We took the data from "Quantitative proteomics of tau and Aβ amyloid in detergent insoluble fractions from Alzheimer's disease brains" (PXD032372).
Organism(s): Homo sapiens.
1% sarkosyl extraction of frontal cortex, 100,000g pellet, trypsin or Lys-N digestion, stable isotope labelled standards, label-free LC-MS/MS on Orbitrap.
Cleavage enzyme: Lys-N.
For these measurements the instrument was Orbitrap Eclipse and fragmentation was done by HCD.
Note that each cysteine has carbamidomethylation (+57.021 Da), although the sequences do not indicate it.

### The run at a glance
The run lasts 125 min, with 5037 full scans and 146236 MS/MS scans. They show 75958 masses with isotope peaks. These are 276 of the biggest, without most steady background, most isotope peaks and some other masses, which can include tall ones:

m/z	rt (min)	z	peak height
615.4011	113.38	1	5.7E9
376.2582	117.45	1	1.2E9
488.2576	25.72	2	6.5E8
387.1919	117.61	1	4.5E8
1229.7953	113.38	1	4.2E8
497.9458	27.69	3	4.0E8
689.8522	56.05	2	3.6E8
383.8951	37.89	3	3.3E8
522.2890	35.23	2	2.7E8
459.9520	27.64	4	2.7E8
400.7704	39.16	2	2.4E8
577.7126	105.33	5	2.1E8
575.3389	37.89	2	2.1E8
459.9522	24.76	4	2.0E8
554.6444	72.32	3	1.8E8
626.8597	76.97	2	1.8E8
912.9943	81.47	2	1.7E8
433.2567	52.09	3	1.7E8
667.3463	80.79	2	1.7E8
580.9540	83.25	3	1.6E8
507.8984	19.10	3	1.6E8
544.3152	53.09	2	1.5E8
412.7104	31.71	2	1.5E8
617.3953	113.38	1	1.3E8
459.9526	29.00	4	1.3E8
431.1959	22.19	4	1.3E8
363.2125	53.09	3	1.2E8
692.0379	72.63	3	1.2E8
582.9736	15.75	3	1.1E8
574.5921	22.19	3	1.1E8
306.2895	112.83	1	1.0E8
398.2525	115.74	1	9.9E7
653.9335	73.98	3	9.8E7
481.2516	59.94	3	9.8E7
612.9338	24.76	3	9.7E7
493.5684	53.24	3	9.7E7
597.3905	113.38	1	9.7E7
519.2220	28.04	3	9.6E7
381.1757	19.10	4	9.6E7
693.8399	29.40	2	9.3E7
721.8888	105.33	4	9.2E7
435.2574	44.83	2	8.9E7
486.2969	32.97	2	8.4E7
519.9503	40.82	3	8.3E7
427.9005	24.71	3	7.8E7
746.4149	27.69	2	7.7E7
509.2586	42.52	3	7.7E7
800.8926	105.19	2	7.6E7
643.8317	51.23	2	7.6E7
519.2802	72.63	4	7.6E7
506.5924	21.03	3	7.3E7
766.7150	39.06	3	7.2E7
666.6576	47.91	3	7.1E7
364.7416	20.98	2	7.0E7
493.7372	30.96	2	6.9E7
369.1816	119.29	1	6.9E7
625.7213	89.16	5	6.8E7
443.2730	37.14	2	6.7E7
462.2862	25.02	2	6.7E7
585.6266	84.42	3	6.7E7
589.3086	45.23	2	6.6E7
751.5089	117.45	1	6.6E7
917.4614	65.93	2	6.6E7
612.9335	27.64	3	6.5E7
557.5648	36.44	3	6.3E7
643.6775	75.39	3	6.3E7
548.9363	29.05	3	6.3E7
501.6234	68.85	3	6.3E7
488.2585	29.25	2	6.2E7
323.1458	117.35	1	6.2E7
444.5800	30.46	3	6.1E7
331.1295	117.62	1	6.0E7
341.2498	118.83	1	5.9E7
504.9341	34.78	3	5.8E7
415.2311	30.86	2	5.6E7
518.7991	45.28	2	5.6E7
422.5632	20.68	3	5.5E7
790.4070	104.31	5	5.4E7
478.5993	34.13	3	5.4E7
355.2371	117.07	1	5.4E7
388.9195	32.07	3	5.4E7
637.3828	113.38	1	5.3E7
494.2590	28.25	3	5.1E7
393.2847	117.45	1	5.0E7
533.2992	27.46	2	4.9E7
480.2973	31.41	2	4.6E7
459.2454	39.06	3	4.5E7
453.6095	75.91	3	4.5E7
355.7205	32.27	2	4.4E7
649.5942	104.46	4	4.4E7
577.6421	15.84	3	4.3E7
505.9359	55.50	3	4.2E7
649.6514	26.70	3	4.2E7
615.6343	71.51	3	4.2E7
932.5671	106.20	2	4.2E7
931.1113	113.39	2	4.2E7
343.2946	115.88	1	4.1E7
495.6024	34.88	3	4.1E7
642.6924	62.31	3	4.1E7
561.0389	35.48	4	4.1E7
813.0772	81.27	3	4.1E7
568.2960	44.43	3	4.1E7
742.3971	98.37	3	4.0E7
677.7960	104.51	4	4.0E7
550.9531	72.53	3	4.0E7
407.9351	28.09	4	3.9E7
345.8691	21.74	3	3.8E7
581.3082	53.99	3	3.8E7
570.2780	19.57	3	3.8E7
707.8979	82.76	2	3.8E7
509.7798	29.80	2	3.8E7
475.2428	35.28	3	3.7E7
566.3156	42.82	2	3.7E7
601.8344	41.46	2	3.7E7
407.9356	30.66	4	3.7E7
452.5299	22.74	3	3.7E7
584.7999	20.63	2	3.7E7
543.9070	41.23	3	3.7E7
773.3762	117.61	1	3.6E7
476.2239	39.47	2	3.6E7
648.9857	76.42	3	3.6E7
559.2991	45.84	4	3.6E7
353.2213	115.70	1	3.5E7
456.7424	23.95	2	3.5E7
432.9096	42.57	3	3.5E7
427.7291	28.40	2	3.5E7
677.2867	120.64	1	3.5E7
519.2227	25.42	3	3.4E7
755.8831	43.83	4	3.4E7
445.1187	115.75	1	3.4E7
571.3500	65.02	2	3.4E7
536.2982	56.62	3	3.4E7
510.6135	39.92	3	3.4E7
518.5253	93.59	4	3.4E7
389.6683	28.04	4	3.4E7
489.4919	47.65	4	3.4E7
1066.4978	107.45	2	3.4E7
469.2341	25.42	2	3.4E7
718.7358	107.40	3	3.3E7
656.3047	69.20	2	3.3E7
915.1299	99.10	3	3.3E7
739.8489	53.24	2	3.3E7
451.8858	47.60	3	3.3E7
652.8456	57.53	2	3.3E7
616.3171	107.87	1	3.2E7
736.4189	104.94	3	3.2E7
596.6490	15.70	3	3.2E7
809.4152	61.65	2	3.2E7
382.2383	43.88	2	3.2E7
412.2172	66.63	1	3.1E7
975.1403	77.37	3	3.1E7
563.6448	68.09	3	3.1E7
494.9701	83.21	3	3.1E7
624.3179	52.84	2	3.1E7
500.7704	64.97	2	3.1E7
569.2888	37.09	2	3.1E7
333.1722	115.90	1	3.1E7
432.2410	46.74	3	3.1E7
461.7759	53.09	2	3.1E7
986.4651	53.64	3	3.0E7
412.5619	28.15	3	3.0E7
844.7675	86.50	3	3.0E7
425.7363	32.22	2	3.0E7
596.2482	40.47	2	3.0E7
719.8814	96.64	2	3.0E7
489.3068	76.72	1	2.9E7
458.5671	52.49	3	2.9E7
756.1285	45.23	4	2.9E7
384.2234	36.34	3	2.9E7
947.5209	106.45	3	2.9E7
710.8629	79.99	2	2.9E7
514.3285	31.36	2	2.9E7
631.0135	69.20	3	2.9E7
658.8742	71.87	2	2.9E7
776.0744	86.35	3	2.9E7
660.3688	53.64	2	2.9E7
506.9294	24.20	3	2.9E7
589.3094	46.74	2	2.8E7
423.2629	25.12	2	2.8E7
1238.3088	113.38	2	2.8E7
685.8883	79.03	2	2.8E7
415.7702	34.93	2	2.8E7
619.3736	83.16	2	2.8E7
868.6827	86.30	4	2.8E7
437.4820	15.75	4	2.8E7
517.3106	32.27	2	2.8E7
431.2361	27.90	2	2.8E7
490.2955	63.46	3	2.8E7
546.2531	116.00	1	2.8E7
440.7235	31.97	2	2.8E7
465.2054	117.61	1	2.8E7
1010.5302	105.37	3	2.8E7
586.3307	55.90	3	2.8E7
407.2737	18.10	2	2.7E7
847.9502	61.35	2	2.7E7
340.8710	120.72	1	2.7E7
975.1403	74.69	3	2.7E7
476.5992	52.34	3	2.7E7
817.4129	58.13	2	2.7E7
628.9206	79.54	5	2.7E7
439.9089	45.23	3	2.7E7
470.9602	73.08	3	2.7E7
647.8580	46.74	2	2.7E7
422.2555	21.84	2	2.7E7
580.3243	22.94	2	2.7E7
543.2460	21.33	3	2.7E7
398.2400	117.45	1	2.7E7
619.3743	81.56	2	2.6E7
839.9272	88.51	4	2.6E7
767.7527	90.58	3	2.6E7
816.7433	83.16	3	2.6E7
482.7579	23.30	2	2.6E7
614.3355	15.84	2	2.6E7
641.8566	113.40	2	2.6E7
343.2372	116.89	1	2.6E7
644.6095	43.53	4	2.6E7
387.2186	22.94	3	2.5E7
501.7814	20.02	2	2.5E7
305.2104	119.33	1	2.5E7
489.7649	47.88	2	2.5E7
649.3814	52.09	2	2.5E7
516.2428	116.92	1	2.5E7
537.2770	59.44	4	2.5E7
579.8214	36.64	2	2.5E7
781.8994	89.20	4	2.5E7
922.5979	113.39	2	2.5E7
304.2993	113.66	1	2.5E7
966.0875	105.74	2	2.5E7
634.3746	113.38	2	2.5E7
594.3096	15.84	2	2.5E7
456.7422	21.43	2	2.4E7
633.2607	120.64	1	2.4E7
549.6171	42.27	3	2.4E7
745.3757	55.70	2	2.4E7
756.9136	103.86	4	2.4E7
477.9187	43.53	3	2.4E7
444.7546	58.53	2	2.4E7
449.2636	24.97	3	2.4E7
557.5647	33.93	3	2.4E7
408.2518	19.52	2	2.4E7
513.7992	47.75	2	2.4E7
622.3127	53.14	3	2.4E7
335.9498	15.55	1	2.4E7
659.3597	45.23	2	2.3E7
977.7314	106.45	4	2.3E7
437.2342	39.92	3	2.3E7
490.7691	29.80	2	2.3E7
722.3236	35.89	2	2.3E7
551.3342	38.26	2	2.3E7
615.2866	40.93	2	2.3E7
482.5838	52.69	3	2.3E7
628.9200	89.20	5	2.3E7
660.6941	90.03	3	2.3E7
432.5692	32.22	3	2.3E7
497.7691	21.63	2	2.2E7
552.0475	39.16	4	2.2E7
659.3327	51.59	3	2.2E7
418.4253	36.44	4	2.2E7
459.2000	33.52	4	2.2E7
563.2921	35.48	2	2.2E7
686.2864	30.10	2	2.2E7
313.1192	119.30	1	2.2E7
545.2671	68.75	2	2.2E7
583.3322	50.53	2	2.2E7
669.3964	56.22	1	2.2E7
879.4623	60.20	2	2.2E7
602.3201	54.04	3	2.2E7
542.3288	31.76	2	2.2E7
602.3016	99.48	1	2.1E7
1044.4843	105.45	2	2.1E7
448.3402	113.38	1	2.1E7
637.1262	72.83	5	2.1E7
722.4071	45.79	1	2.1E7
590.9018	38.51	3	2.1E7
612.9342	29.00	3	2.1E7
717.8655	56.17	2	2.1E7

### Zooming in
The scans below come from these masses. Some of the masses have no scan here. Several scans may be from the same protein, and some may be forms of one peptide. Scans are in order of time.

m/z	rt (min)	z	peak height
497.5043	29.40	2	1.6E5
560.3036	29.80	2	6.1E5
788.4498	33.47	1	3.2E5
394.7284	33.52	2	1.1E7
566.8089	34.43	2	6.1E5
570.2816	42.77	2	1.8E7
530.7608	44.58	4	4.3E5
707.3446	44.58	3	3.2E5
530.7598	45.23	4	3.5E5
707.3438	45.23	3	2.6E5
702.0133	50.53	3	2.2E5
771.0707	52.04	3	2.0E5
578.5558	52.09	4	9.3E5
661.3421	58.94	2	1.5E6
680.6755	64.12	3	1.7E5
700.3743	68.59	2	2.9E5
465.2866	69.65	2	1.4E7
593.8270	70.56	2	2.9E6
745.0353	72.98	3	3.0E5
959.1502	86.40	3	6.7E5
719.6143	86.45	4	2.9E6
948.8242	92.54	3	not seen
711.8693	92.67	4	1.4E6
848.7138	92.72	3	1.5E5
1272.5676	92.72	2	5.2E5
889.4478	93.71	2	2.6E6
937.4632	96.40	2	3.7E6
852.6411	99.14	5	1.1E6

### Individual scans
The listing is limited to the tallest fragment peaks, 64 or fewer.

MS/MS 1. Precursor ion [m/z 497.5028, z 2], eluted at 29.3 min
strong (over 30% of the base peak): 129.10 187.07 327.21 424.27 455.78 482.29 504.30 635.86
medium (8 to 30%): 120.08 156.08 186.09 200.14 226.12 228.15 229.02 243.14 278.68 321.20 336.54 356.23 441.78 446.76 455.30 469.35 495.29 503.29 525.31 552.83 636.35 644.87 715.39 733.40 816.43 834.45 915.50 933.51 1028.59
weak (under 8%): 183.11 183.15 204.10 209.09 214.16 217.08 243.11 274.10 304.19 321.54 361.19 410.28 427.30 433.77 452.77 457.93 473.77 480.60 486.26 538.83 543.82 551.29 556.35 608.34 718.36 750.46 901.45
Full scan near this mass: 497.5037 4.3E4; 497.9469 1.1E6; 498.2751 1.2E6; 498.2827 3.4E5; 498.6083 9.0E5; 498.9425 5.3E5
Best match: no confident match

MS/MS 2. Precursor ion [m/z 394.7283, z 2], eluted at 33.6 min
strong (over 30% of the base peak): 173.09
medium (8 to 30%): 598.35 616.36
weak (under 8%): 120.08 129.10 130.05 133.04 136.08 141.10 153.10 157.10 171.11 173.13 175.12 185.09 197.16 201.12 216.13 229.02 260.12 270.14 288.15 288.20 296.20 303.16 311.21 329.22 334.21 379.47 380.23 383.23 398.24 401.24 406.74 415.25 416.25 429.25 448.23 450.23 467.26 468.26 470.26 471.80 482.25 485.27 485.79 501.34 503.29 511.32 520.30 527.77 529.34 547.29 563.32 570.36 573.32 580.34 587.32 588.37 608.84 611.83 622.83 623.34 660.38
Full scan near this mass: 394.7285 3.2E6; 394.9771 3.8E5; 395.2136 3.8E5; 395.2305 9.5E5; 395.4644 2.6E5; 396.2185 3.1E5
Best match: KSLSLSPG - 99%
From: Immunoglobulin gamma-1 heavy chain (P0DOX5)
Fragment matches: y2 (173.09); y3 (260.12); y6 (573.32); b2 (216.13); b3 (329.22); b4 (416.25); b5 (529.34); b6 (616.36); b3-H2O (311.21); b4-H2O (398.24); b5-H2O (511.32); b6-H2O (598.35); a5 (501.34); internal-SP-CO (157.10); internal-SL-CO (173.13); internal-SP (185.09); internal-SL (201.12); internal-SLS-H2O (270.14); internal-SLS (288.15); internal-SLSL (401.24)

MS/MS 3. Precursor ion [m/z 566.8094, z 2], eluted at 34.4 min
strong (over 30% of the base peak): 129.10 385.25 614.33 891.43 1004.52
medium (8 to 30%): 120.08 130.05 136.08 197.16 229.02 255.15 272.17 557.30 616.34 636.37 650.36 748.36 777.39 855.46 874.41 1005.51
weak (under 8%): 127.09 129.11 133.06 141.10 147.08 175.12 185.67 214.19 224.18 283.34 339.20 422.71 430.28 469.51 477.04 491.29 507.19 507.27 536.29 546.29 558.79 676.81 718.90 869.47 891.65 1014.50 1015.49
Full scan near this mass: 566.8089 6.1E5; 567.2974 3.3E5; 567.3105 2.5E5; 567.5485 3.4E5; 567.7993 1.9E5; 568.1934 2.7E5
Best match: KINYGGDIPR - 99%
From: SEC14-like protein 2 (SEC14L2, O76054)
Fragment matches: y1 (175.12); y2 (272.17); y3 (385.25); y6 (614.33); y7 (777.39); y8 (891.43); y9 (1004.52); b7 (748.36); y2-NH3 (255.15); y8-NH3 (874.41); b2-H2O (224.18); b3-NH3 (339.20); b8-NH3++ (422.71); a2 (214.19); imm. R (129.11); imm. Y (136.08)

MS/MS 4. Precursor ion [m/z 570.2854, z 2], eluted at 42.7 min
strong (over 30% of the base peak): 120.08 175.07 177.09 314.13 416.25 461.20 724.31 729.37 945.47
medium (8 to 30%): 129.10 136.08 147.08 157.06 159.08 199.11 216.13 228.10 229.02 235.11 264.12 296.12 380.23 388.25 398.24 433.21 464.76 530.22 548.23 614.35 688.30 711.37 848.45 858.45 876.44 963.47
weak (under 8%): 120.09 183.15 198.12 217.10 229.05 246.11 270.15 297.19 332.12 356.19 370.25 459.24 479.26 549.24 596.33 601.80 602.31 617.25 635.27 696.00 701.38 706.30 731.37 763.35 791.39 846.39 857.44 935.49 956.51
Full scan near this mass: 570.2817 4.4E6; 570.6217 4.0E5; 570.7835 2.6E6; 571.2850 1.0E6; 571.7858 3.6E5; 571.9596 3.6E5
Best match: KSTVPTDFSSA - 90%
From: Leukocyte surface antigen CD47 (CD47, Q08722)
Fragment matches: y2 (177.09); y3 (264.12); y7 (724.31); b2 (216.13); b4 (416.25); b6 (614.35); b7 (729.37); b8 (876.44); b9 (963.47); y2-H2O (159.08); y3-H2O (246.11); y7-H2O (706.30); b2-H2O (198.12); b2-NH3 (199.11); b4-H2O (398.24); b6-H2O (596.33); b7-H2O (711.37); b7-H2O++ (356.19); b8-H2O (858.45); b9-H2O (945.47); a4 (388.25); a7 (701.38); a8 (848.45); internal-SS-CO (147.08); internal-SS-H2O (157.06); internal-SS (175.07); internal-FS-H2O (217.10); internal-FS (235.11); internal-PTD-H2O (296.12); internal-PTD (314.13); internal-PTDF (461.20); internal-PTDFS (548.23); imm. F (120.08)

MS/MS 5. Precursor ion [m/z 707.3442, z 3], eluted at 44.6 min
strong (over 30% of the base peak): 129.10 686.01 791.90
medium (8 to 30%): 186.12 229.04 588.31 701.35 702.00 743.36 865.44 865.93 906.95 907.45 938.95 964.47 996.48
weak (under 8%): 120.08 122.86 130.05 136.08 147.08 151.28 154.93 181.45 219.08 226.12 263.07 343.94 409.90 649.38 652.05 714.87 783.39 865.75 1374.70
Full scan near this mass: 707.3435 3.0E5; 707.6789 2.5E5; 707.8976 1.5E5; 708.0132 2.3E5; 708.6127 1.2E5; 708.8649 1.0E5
Best match: KDM[Oxidation]FPGPYPRTPEERAAAA - 90%
From: NADH dehydrogenase [ubiquinone] 1 beta subcomplex subunit 8, mitochondrial (NDUFB8, O95169)
Fragment matches: y6 (588.31); y13++ (714.87); y14++ (743.36); y15++ (791.90); y16++ (865.44); y17++ (938.95); y18++ (996.48); y15-NH3++ (783.39); y17-CH4SO++ (906.95); y18-CH4SO++ (964.47); b2-H2O (226.12); parent-CH4SO+++ (686.01); parent-H2O+++ (701.35); internal-DM[Oxidation] (263.07); imm. F (120.08); imm. Y (136.08); y17-CH4SO++ isotope (907.45)

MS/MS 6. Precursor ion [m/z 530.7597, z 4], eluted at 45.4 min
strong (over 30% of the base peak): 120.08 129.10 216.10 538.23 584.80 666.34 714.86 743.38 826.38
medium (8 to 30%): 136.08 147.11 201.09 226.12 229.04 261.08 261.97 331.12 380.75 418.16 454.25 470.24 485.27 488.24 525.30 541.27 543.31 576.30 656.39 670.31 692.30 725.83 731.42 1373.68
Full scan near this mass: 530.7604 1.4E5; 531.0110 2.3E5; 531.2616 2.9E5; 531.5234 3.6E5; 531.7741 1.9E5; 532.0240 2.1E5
Best match: KDM[Oxidation]FPGPYPRTPEERAAAA - 90%
From: NADH dehydrogenase [ubiquinone] 1 beta subcomplex subunit 8, mitochondrial (NDUFB8, O95169)
Fragment matches: y11++ (584.80); y12++ (666.34); y13++ (714.86); y14++ (743.38); b4 (538.23); b6 (692.30); y11-NH3++ (576.30); b2-H2O (226.12); imm. F (120.08); imm. Y (136.08)

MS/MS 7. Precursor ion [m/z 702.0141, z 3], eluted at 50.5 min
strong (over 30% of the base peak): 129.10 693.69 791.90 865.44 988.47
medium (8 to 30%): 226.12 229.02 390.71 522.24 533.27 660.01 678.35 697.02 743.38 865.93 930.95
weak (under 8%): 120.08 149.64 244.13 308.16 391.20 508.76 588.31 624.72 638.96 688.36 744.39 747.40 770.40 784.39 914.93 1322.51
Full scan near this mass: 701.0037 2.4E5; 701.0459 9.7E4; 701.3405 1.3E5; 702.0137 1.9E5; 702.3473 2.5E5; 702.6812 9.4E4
Relative to scan 5, this peptide measures about 15.99 Da lighter. Recurring here: that scan's y6, y14++, y15++ and y16++. Moved by the same mass, divided by the ion's charge: that scan's y17++ to 930.95, y18++ to 988.47.
Best match: KDMFPGPYPRTPEERAAAA - 90%
From: NADH dehydrogenase [ubiquinone] 1 beta subcomplex subunit 8, mitochondrial (NDUFB8, O95169)
Fragment matches: y6 (588.31); y14++ (743.38); y15++ (791.90); y16++ (865.44); y17++ (930.95); y18++ (988.47); b2 (244.13); b4 (522.24); b2-H2O (226.12); imm. F (120.08)

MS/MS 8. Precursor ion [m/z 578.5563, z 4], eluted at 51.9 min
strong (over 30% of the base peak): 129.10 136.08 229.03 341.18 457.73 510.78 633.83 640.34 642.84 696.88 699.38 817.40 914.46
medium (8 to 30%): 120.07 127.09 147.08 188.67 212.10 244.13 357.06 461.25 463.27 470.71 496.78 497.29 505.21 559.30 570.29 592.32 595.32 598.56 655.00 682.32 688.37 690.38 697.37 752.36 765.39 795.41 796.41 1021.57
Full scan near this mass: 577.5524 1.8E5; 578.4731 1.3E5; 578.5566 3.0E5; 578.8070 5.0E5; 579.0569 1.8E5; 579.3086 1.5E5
Best match: KGQPREPQVYTLPPSRDELT - 90%
From: Immunoglobulin gamma-1 heavy chain (P0DOX5) (or a close relative)
Fragment matches: y1 (120.07); y7 (817.40); y8 (914.46); y8++ (457.73); b8++ (461.25); b9++ (510.78); b10++ (592.32); b11++ (642.84); b12++ (699.38); b11-H2O++ (633.83); b12-H2O++ (690.38); imm. Y (136.08)

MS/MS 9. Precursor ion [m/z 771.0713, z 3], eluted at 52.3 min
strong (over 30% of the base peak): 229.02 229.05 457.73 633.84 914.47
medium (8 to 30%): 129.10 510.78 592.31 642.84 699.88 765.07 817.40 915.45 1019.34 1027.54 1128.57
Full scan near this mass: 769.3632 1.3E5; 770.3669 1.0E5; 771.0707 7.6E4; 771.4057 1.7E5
Same neutral mass as scan 8, in a different charge state and at about the same time. The peaks in common include scan 8's b9++, b10++, b11++, y7, y8 and y8++.
Best match: KGQPREPQVYTLPPSRDELT - 90%
From: Immunoglobulin gamma-1 heavy chain (P0DOX5) (or a close relative)
Fragment matches: y7 (817.40); y8 (914.47); y8++ (457.73); y9 (1027.54); y10 (1128.57); b9++ (510.78); b10++ (592.31); b11++ (642.84); b11-H2O++ (633.84); parent-H2O+++ (765.07)

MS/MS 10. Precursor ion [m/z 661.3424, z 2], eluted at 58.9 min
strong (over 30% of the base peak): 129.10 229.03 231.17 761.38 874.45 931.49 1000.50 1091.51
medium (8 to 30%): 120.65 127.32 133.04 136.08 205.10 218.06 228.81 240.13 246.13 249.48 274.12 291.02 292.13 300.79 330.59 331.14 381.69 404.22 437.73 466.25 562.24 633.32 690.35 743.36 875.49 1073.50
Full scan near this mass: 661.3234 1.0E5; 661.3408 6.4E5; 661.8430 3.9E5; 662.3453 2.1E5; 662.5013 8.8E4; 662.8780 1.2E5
Best match: KSTSGGTAALGCLV - 90%
From: Immunoglobulin gamma-1 heavy chain (P0DOX5) (or a close relative)
Fragment matches: y2 (231.17); b4 (404.22); b8 (690.35); b9 (761.38); b10 (874.45); b10++ (437.73); b11 (931.49); b11++ (466.25); b12 (1091.51); b9-H2O (743.36); b12-H2O (1073.50); internal-GC (218.06); internal-CL-CO (246.13); internal-CL (274.12); internal-LGC (331.14); imm. C(cam) (133.04)

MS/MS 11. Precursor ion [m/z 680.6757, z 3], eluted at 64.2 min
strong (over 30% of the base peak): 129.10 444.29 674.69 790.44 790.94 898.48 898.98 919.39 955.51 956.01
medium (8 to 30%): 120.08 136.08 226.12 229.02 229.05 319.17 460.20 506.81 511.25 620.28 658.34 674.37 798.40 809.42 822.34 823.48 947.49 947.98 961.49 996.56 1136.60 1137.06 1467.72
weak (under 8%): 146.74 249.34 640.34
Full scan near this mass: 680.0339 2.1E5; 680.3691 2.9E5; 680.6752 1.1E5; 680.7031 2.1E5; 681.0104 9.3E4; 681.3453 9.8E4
Best match: KAIPVAQDLNAPSDWDSRG - 90%
From: Osteopontin (SPP1, P10451)
Fragment matches: y3 (319.17); y5 (620.28); y7 (822.34); y8 (919.39); y8++ (460.20); b8 (823.48)

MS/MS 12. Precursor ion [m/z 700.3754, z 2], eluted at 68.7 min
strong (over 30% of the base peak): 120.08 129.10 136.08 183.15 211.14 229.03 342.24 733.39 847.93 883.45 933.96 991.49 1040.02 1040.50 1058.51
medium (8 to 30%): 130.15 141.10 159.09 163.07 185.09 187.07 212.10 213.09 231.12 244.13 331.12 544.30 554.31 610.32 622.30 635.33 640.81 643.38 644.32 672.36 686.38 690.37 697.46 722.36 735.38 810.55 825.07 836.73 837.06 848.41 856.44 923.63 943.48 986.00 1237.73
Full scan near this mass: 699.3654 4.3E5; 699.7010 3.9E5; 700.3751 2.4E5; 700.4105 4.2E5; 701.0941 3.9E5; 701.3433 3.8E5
Best match: KSGSLAVDNADPIL - 90%
From: Glycogen debranching enzyme (AGL, P35573)
Fragment matches: y3 (342.24); y8 (856.44); b6 (544.30); b7 (643.38); b10 (943.48); b11 (1058.51); b11-H2O (1040.50)

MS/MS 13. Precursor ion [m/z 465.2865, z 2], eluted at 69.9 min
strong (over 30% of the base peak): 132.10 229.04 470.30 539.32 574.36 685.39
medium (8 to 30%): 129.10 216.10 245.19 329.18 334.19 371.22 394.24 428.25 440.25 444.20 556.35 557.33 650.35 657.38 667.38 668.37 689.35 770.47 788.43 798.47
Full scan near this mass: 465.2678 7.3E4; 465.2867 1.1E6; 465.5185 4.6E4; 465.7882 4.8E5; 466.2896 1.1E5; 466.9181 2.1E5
Best match: KIEVSQLL - 99%
From: Leukocyte surface antigen CD47 (CD47, Q08722)
Fragment matches: y1 (132.10); y2 (245.19); b3 (371.22); b4 (470.30); b5 (557.33); b6 (685.39); b7 (798.47); b5-H2O (539.32); b6-H2O (667.38); b6-NH3 (668.37); b6-H2O++ (334.19); internal-SQ (216.10); internal-SQL (329.18)

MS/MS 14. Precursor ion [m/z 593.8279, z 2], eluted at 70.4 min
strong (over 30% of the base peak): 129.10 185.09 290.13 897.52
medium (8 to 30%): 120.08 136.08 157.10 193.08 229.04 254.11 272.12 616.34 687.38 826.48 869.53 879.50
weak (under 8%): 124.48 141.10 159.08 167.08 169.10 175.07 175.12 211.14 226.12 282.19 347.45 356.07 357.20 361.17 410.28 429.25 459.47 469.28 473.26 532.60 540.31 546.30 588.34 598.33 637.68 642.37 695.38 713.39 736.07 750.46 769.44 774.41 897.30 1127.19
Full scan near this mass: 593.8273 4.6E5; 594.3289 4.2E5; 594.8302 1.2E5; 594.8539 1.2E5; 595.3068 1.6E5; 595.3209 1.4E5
Best match: KGPSVFPLAPSS - 99%
From: Immunoglobulin gamma-1 heavy chain (P0DOX5) (or a close relative)
Fragment matches: y2 (193.08); y3 (290.13); y4 (361.17); b5 (469.28); b6 (616.34); b7 (713.39); b7++ (357.20); b8 (826.48); b9 (897.52); y2-H2O (175.07); y3-H2O (272.12); b2-NH3 (169.10); b6-H2O (598.33); b7-H2O (695.38); b9-H2O (879.50); a9 (869.53); internal-PS-CO (157.10); internal-PS-H2O (167.08); internal-PS (185.09); internal-PL (211.14); internal-FPLA (429.25); imm. F (120.08)

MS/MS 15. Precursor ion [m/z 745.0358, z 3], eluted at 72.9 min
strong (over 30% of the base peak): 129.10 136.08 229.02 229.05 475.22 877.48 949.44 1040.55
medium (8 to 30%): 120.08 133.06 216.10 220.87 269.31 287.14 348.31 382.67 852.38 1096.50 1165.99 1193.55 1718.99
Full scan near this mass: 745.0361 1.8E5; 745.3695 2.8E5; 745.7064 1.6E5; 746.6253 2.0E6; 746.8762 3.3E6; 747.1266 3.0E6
Best match: KAVTVYTNYPFPGETFNRE - 90%
From: Glycogen debranching enzyme (AGL, P35573)
Fragment matches: y7 (852.38); y8 (949.44); y8++ (475.22); y9 (1096.50); y10 (1193.55); b8 (877.48); b9 (1040.55); y2-NH3 (287.14); internal-TN (216.10); imm. F (120.08); imm. Y (136.08)

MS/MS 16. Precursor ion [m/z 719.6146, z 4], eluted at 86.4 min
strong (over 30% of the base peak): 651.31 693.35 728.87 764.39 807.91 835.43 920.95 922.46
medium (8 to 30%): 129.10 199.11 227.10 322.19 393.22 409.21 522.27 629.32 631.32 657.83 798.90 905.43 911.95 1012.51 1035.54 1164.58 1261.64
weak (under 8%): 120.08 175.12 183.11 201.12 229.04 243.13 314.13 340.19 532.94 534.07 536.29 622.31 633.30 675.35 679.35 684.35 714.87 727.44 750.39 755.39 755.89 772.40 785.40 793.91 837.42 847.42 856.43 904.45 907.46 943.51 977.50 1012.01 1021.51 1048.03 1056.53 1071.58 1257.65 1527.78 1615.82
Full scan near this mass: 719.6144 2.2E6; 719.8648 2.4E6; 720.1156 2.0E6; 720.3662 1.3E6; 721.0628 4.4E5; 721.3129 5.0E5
Best match: KFAERHCGILLDSSGPLASCHPIVNP - 45% or EIGIDKYLYAMRLSDETLIDIM[Oxidation]TR - 15% or KFAERHCGILLDSSPGLASCHPIVNP - 5%
From: Mucin-19 (MUC19, Q7Z5P9), if the peptide is right
Fragment matches under the best match: y12 (1261.64); y12++ (631.32); b13 (1527.78); b13++ (764.39); b14++ (807.91); y8-H2O (905.43); y12-H2O++ (622.31); b13-H2O++ (755.39); b13-NH3++ (755.89); b14-H2O++ (798.90); b19-NH3++ (1012.01); imm. F (120.08); b19-NH3++ isotope (1012.51)

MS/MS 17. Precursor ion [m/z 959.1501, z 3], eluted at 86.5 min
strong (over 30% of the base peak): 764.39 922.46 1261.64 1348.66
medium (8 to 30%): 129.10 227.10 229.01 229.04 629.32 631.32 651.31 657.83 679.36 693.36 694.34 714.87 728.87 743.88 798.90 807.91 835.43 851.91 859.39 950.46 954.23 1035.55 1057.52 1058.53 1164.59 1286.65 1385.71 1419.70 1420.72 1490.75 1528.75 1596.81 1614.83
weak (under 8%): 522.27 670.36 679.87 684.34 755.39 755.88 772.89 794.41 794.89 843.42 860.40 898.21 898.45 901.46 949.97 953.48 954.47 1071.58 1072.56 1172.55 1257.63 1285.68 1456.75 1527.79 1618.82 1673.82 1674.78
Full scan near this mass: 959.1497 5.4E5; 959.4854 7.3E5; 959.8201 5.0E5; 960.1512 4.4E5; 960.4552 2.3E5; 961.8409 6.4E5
Best match: KFAERHCGILLDSSPGLASCHPIVNP - 30% or KFAERHCGILLDSSGPLASCHPIVNP - 25%
Fragment matches under the best match: y11 (1164.59); y12 (1261.64); y12++ (631.32); y13 (1348.66); b13 (1527.79); b13++ (764.39); b14 (1614.83); b14++ (807.91); b13-H2O++ (755.39); b13-NH3++ (755.88); b14-H2O (1596.81); b14-H2O++ (798.90); parent-NH3+++ (953.48)

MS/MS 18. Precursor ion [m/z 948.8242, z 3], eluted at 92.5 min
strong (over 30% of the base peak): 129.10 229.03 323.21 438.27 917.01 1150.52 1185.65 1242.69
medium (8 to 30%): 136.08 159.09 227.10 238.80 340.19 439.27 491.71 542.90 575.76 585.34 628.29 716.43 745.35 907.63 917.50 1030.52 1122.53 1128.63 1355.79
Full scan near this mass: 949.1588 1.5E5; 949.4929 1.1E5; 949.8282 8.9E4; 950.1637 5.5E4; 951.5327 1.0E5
Best match: KTHTCPPCPAPELLGGPSVFLFPPKP - 90%
From: Immunoglobulin gamma-1 heavy chain (P0DOX5) (or a close relative)
Fragment matches: y4 (438.27); y5 (585.34); y10 (1128.63); y11 (1185.65); y12 (1242.69); y13 (1355.79); b5 (628.29); b8++ (491.71); b10 (1150.52); b10++ (575.76); b13++ (745.35); y3-H2O (323.21); internal-PE (227.10); internal-PEL (340.19)

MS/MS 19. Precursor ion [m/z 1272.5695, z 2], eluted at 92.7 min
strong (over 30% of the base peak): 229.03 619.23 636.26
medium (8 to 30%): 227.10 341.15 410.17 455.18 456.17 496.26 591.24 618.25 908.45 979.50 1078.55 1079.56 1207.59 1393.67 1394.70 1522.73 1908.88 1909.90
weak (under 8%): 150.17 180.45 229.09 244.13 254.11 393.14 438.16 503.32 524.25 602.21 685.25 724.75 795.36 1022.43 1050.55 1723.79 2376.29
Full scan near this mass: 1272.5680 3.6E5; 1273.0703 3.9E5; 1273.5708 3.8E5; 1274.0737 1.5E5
Best match: KGFYPSDIAVEWESNGQPENNY - 99%
From: Immunoglobulin gamma-1 heavy chain (P0DOX5) (or a close relative)
Fragment matches: y3 (410.17); y5 (636.26); y9 (1022.43); b4 (496.26); b7 (795.36); b8 (908.45); b10 (1078.55); b11 (1207.59); b12 (1393.67); b13 (1522.73); b15 (1723.79); b17 (1908.88); y3-NH3 (393.14); y5-H2O (618.25); y5-NH3 (619.23); internal-PE (227.10); internal-PEN (341.15); internal-PENN (455.18)

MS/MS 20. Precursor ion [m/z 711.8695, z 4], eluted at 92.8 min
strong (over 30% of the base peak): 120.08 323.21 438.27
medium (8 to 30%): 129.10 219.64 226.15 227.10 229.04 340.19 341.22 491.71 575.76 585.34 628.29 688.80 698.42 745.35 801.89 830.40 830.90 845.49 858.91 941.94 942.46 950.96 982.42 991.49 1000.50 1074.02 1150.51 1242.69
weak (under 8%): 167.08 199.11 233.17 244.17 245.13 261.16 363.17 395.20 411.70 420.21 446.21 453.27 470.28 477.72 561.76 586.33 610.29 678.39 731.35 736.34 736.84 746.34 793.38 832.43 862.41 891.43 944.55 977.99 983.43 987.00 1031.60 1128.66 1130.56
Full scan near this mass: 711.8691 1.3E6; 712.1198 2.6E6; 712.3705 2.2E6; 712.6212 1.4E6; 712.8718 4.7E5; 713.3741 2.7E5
The same neutral mass as scan 18, at another charge and at about the same time. Recurring here: that scan's b8++, b10, b10++, b13++, y4, y5, y10 and y12.
Best match: KTHTCPPCPAPELLGGPSVFLFPPKP - 99%
From: Immunoglobulin gamma-1 heavy chain (P0DOX5) (or a close relative)
Fragment matches: y2 (244.17); y3 (341.22); y4 (438.27); y4++ (219.64); y5 (585.34); y6 (698.42); y7 (845.49); y8 (944.55); y9 (1031.60); y10 (1128.66); y12 (1242.69); y13++ (678.39); b5 (628.29); b6++ (363.17); b7++ (411.70); b8 (982.42); b8++ (491.71); b10 (1150.51); b10++ (575.76); b12++ (688.80); b13++ (745.35); b14++ (801.89); b15++ (830.40); b16++ (858.91); b18++ (950.96); b19++ (1000.50); b20++ (1074.02); b21++ (1130.56); y2-H2O (226.15); y3-H2O (323.21); b5-H2O (610.29); b13-H2O++ (736.34); b13-NH3++ (736.84); b14-NH3++ (793.38); b18-H2O++ (941.94); b19-H2O++ (991.49); internal-PE-CO (199.11); internal-PE (227.10); internal-FL-CO (233.17); internal-FP (245.13); internal-FL (261.16); internal-PEL (340.19); internal-PAPE (395.20); internal-PELL (453.27); internal-FPPK (470.28); imm. F (120.08); b15++ isotope (830.90)

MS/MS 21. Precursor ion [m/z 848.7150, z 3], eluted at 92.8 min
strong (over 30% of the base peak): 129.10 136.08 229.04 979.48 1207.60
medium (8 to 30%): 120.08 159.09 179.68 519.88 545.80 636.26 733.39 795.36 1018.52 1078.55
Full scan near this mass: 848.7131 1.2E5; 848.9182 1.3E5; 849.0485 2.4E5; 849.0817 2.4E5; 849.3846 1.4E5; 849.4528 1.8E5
The same neutral mass as scan 19, in a different charge state and at about the same time. The peaks in common include scan 19's b7, b10, b11 and y5.
Best match: KGFYPSDIAVEWESNGQPENNY - 60%
From: Immunoglobulin gamma-1 heavy chain (P0DOX5) (or a close relative), if the peptide is right
Fragment matches: y5 (636.26); b7 (795.36); b9 (979.48); b10 (1078.55); b11 (1207.60); imm. F (120.08); imm. Y (136.08); imm. W (159.09)

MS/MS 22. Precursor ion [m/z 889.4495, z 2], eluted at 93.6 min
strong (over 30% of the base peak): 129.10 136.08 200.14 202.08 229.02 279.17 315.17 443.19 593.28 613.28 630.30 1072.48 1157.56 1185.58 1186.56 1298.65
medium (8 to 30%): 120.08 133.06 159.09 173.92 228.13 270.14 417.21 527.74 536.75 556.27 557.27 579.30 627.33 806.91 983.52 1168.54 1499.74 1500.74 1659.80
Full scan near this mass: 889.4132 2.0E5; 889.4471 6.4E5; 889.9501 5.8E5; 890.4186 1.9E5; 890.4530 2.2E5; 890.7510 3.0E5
Best match: KNNLCPSGSNIISNLF - 90%
From: CD81 antigen (CD81, P60033)
Fragment matches: y2 (279.17); b5 (630.30); b10 (1072.48); b10++ (536.75); b11 (1185.58); b11++ (593.28); b12 (1298.65); b14 (1499.74); b15++ (806.91); b5-NH3 (613.28); b10-H2O++ (527.74); b11-NH3 (1168.54); internal-NL-CO (200.14); internal-SN (202.08); internal-NL (228.13); internal-SNI (315.17); internal-PSGSN (443.19); internal-PSGSNI (556.27); imm. F (120.08); b14 isotope (1500.74)

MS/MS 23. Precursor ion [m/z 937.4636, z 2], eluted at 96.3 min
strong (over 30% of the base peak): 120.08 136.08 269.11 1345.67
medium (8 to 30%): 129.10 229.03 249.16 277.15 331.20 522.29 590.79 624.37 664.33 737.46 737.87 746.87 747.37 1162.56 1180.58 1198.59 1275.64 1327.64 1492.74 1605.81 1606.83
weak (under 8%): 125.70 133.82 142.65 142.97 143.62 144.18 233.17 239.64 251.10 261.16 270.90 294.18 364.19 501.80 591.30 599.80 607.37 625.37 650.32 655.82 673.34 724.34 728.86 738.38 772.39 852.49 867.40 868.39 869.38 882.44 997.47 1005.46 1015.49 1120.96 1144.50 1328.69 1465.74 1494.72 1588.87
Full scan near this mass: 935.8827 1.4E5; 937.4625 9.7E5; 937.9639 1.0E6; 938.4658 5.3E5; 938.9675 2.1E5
Best match: KTTPPVLDSDGSFFLYS - 99%
From: Immunoglobulin gamma-1 heavy chain (P0DOX5) (or a close relative)
Fragment matches: y2 (269.11); b3 (331.20); b6 (624.37); b7 (737.46); b8 (852.49); b12 (1198.59); b12++ (599.80); b13 (1345.67); b13++ (673.34); b14 (1492.74); b14++ (746.87); b15 (1605.81); y2-H2O (251.10); y3-H2O (364.19); b12-H2O (1180.58); b12-H2O++ (590.79); b13-H2O (1327.64); b13-H2O++ (664.33); b14-H2O++ (737.87); internal-LY-CO (249.16); internal-FL (261.16); internal-LY (277.15); internal-PPVLD (522.29); imm. F (120.08); imm. Y (136.08); b14++ isotope (747.37); b15 isotope (1606.83)

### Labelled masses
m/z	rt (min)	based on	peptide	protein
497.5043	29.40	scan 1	unknown	-
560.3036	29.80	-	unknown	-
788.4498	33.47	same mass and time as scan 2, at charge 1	KSLSLSPG	Immunoglobulin gamma-1 heavy chain (P0DOX5)
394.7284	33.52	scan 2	KSLSLSPG	Immunoglobulin gamma-1 heavy chain (P0DOX5)
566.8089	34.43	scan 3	KINYGGDIPR	SEC14L2
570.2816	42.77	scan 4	KSTVPTDFSSA	CD47
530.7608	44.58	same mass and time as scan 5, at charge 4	KDM[Oxidation]FPGPYPRTPEERAAAA	NDUFB8
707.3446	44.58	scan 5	KDM[Oxidation]FPGPYPRTPEERAAAA	NDUFB8
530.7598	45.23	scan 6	KDM[Oxidation]FPGPYPRTPEERAAAA	NDUFB8
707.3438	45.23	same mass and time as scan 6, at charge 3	KDM[Oxidation]FPGPYPRTPEERAAAA	NDUFB8
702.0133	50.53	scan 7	KDMFPGPYPRTPEERAAAA	NDUFB8
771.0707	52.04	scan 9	KGQPREPQVYTLPPSRDELT	Immunoglobulin gamma-1 heavy chain (P0DOX5) (or a close relative)
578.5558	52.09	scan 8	KGQPREPQVYTLPPSRDELT	Immunoglobulin gamma-1 heavy chain (P0DOX5) (or a close relative)
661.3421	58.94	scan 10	KSTSGGTAALGCLV	Immunoglobulin gamma-1 heavy chain (P0DOX5) (or a close relative)
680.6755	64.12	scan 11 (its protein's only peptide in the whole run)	KAIPVAQDLNAPSDWDSRG	SPP1 (rests on one peptide)
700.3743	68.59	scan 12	KSGSLAVDNADPIL	AGL
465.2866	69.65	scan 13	KIEVSQLL	CD47
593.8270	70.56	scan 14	KGPSVFPLAPSS	Immunoglobulin gamma-1 heavy chain (P0DOX5) (or a close relative)
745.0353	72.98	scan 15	KAVTVYTNYPFPGETFNRE	AGL
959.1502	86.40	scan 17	KFAERHCGILLDSSPGLASCHPIVNP (only a guess)	-
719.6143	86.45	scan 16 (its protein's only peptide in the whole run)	KFAERHCGILLDSSGPLASCHPIVNP (only a guess)	MUC19, if the peptide is right (rests on one peptide)
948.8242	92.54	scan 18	KTHTCPPCPAPELLGGPSVFLFPPKP	Immunoglobulin gamma-1 heavy chain (P0DOX5) (or a close relative)
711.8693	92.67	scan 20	KTHTCPPCPAPELLGGPSVFLFPPKP	Immunoglobulin gamma-1 heavy chain (P0DOX5) (or a close relative)
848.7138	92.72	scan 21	KGFYPSDIAVEWESNGQPENNY (uncertain)	Immunoglobulin gamma-1 heavy chain (P0DOX5) (or a close relative), if the peptide is right
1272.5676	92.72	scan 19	KGFYPSDIAVEWESNGQPENNY	Immunoglobulin gamma-1 heavy chain (P0DOX5) (or a close relative)
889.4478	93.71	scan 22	KNNLCPSGSNIISNLF	CD81
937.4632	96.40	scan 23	KTTPPVLDSDGSFFLYS	Immunoglobulin gamma-1 heavy chain (P0DOX5) (or a close relative)
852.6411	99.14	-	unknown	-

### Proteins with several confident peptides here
- Scans 2, 8, 9, 10, 14, 18, 19, 20 and 23: 7 peptides of Immunoglobulin gamma-1 heavy chain (P0DOX5). These scans cover residues 123-148, 224-249, 342-361, 372-410 and 441-448 of its 449 residues. 6 of the peptides could also come from a close relative. Scan 21 may belong here too.
- Scans 4 and 13: 2 peptides of Leukocyte surface antigen CD47 (CD47, Q08722). These scans cover residues 74-92 of its 323 residues.
- Scans 12 and 15: 2 peptides of Glycogen debranching enzyme (AGL, P35573). These scans cover residues 42-60 and 875-888 of its 1532 residues.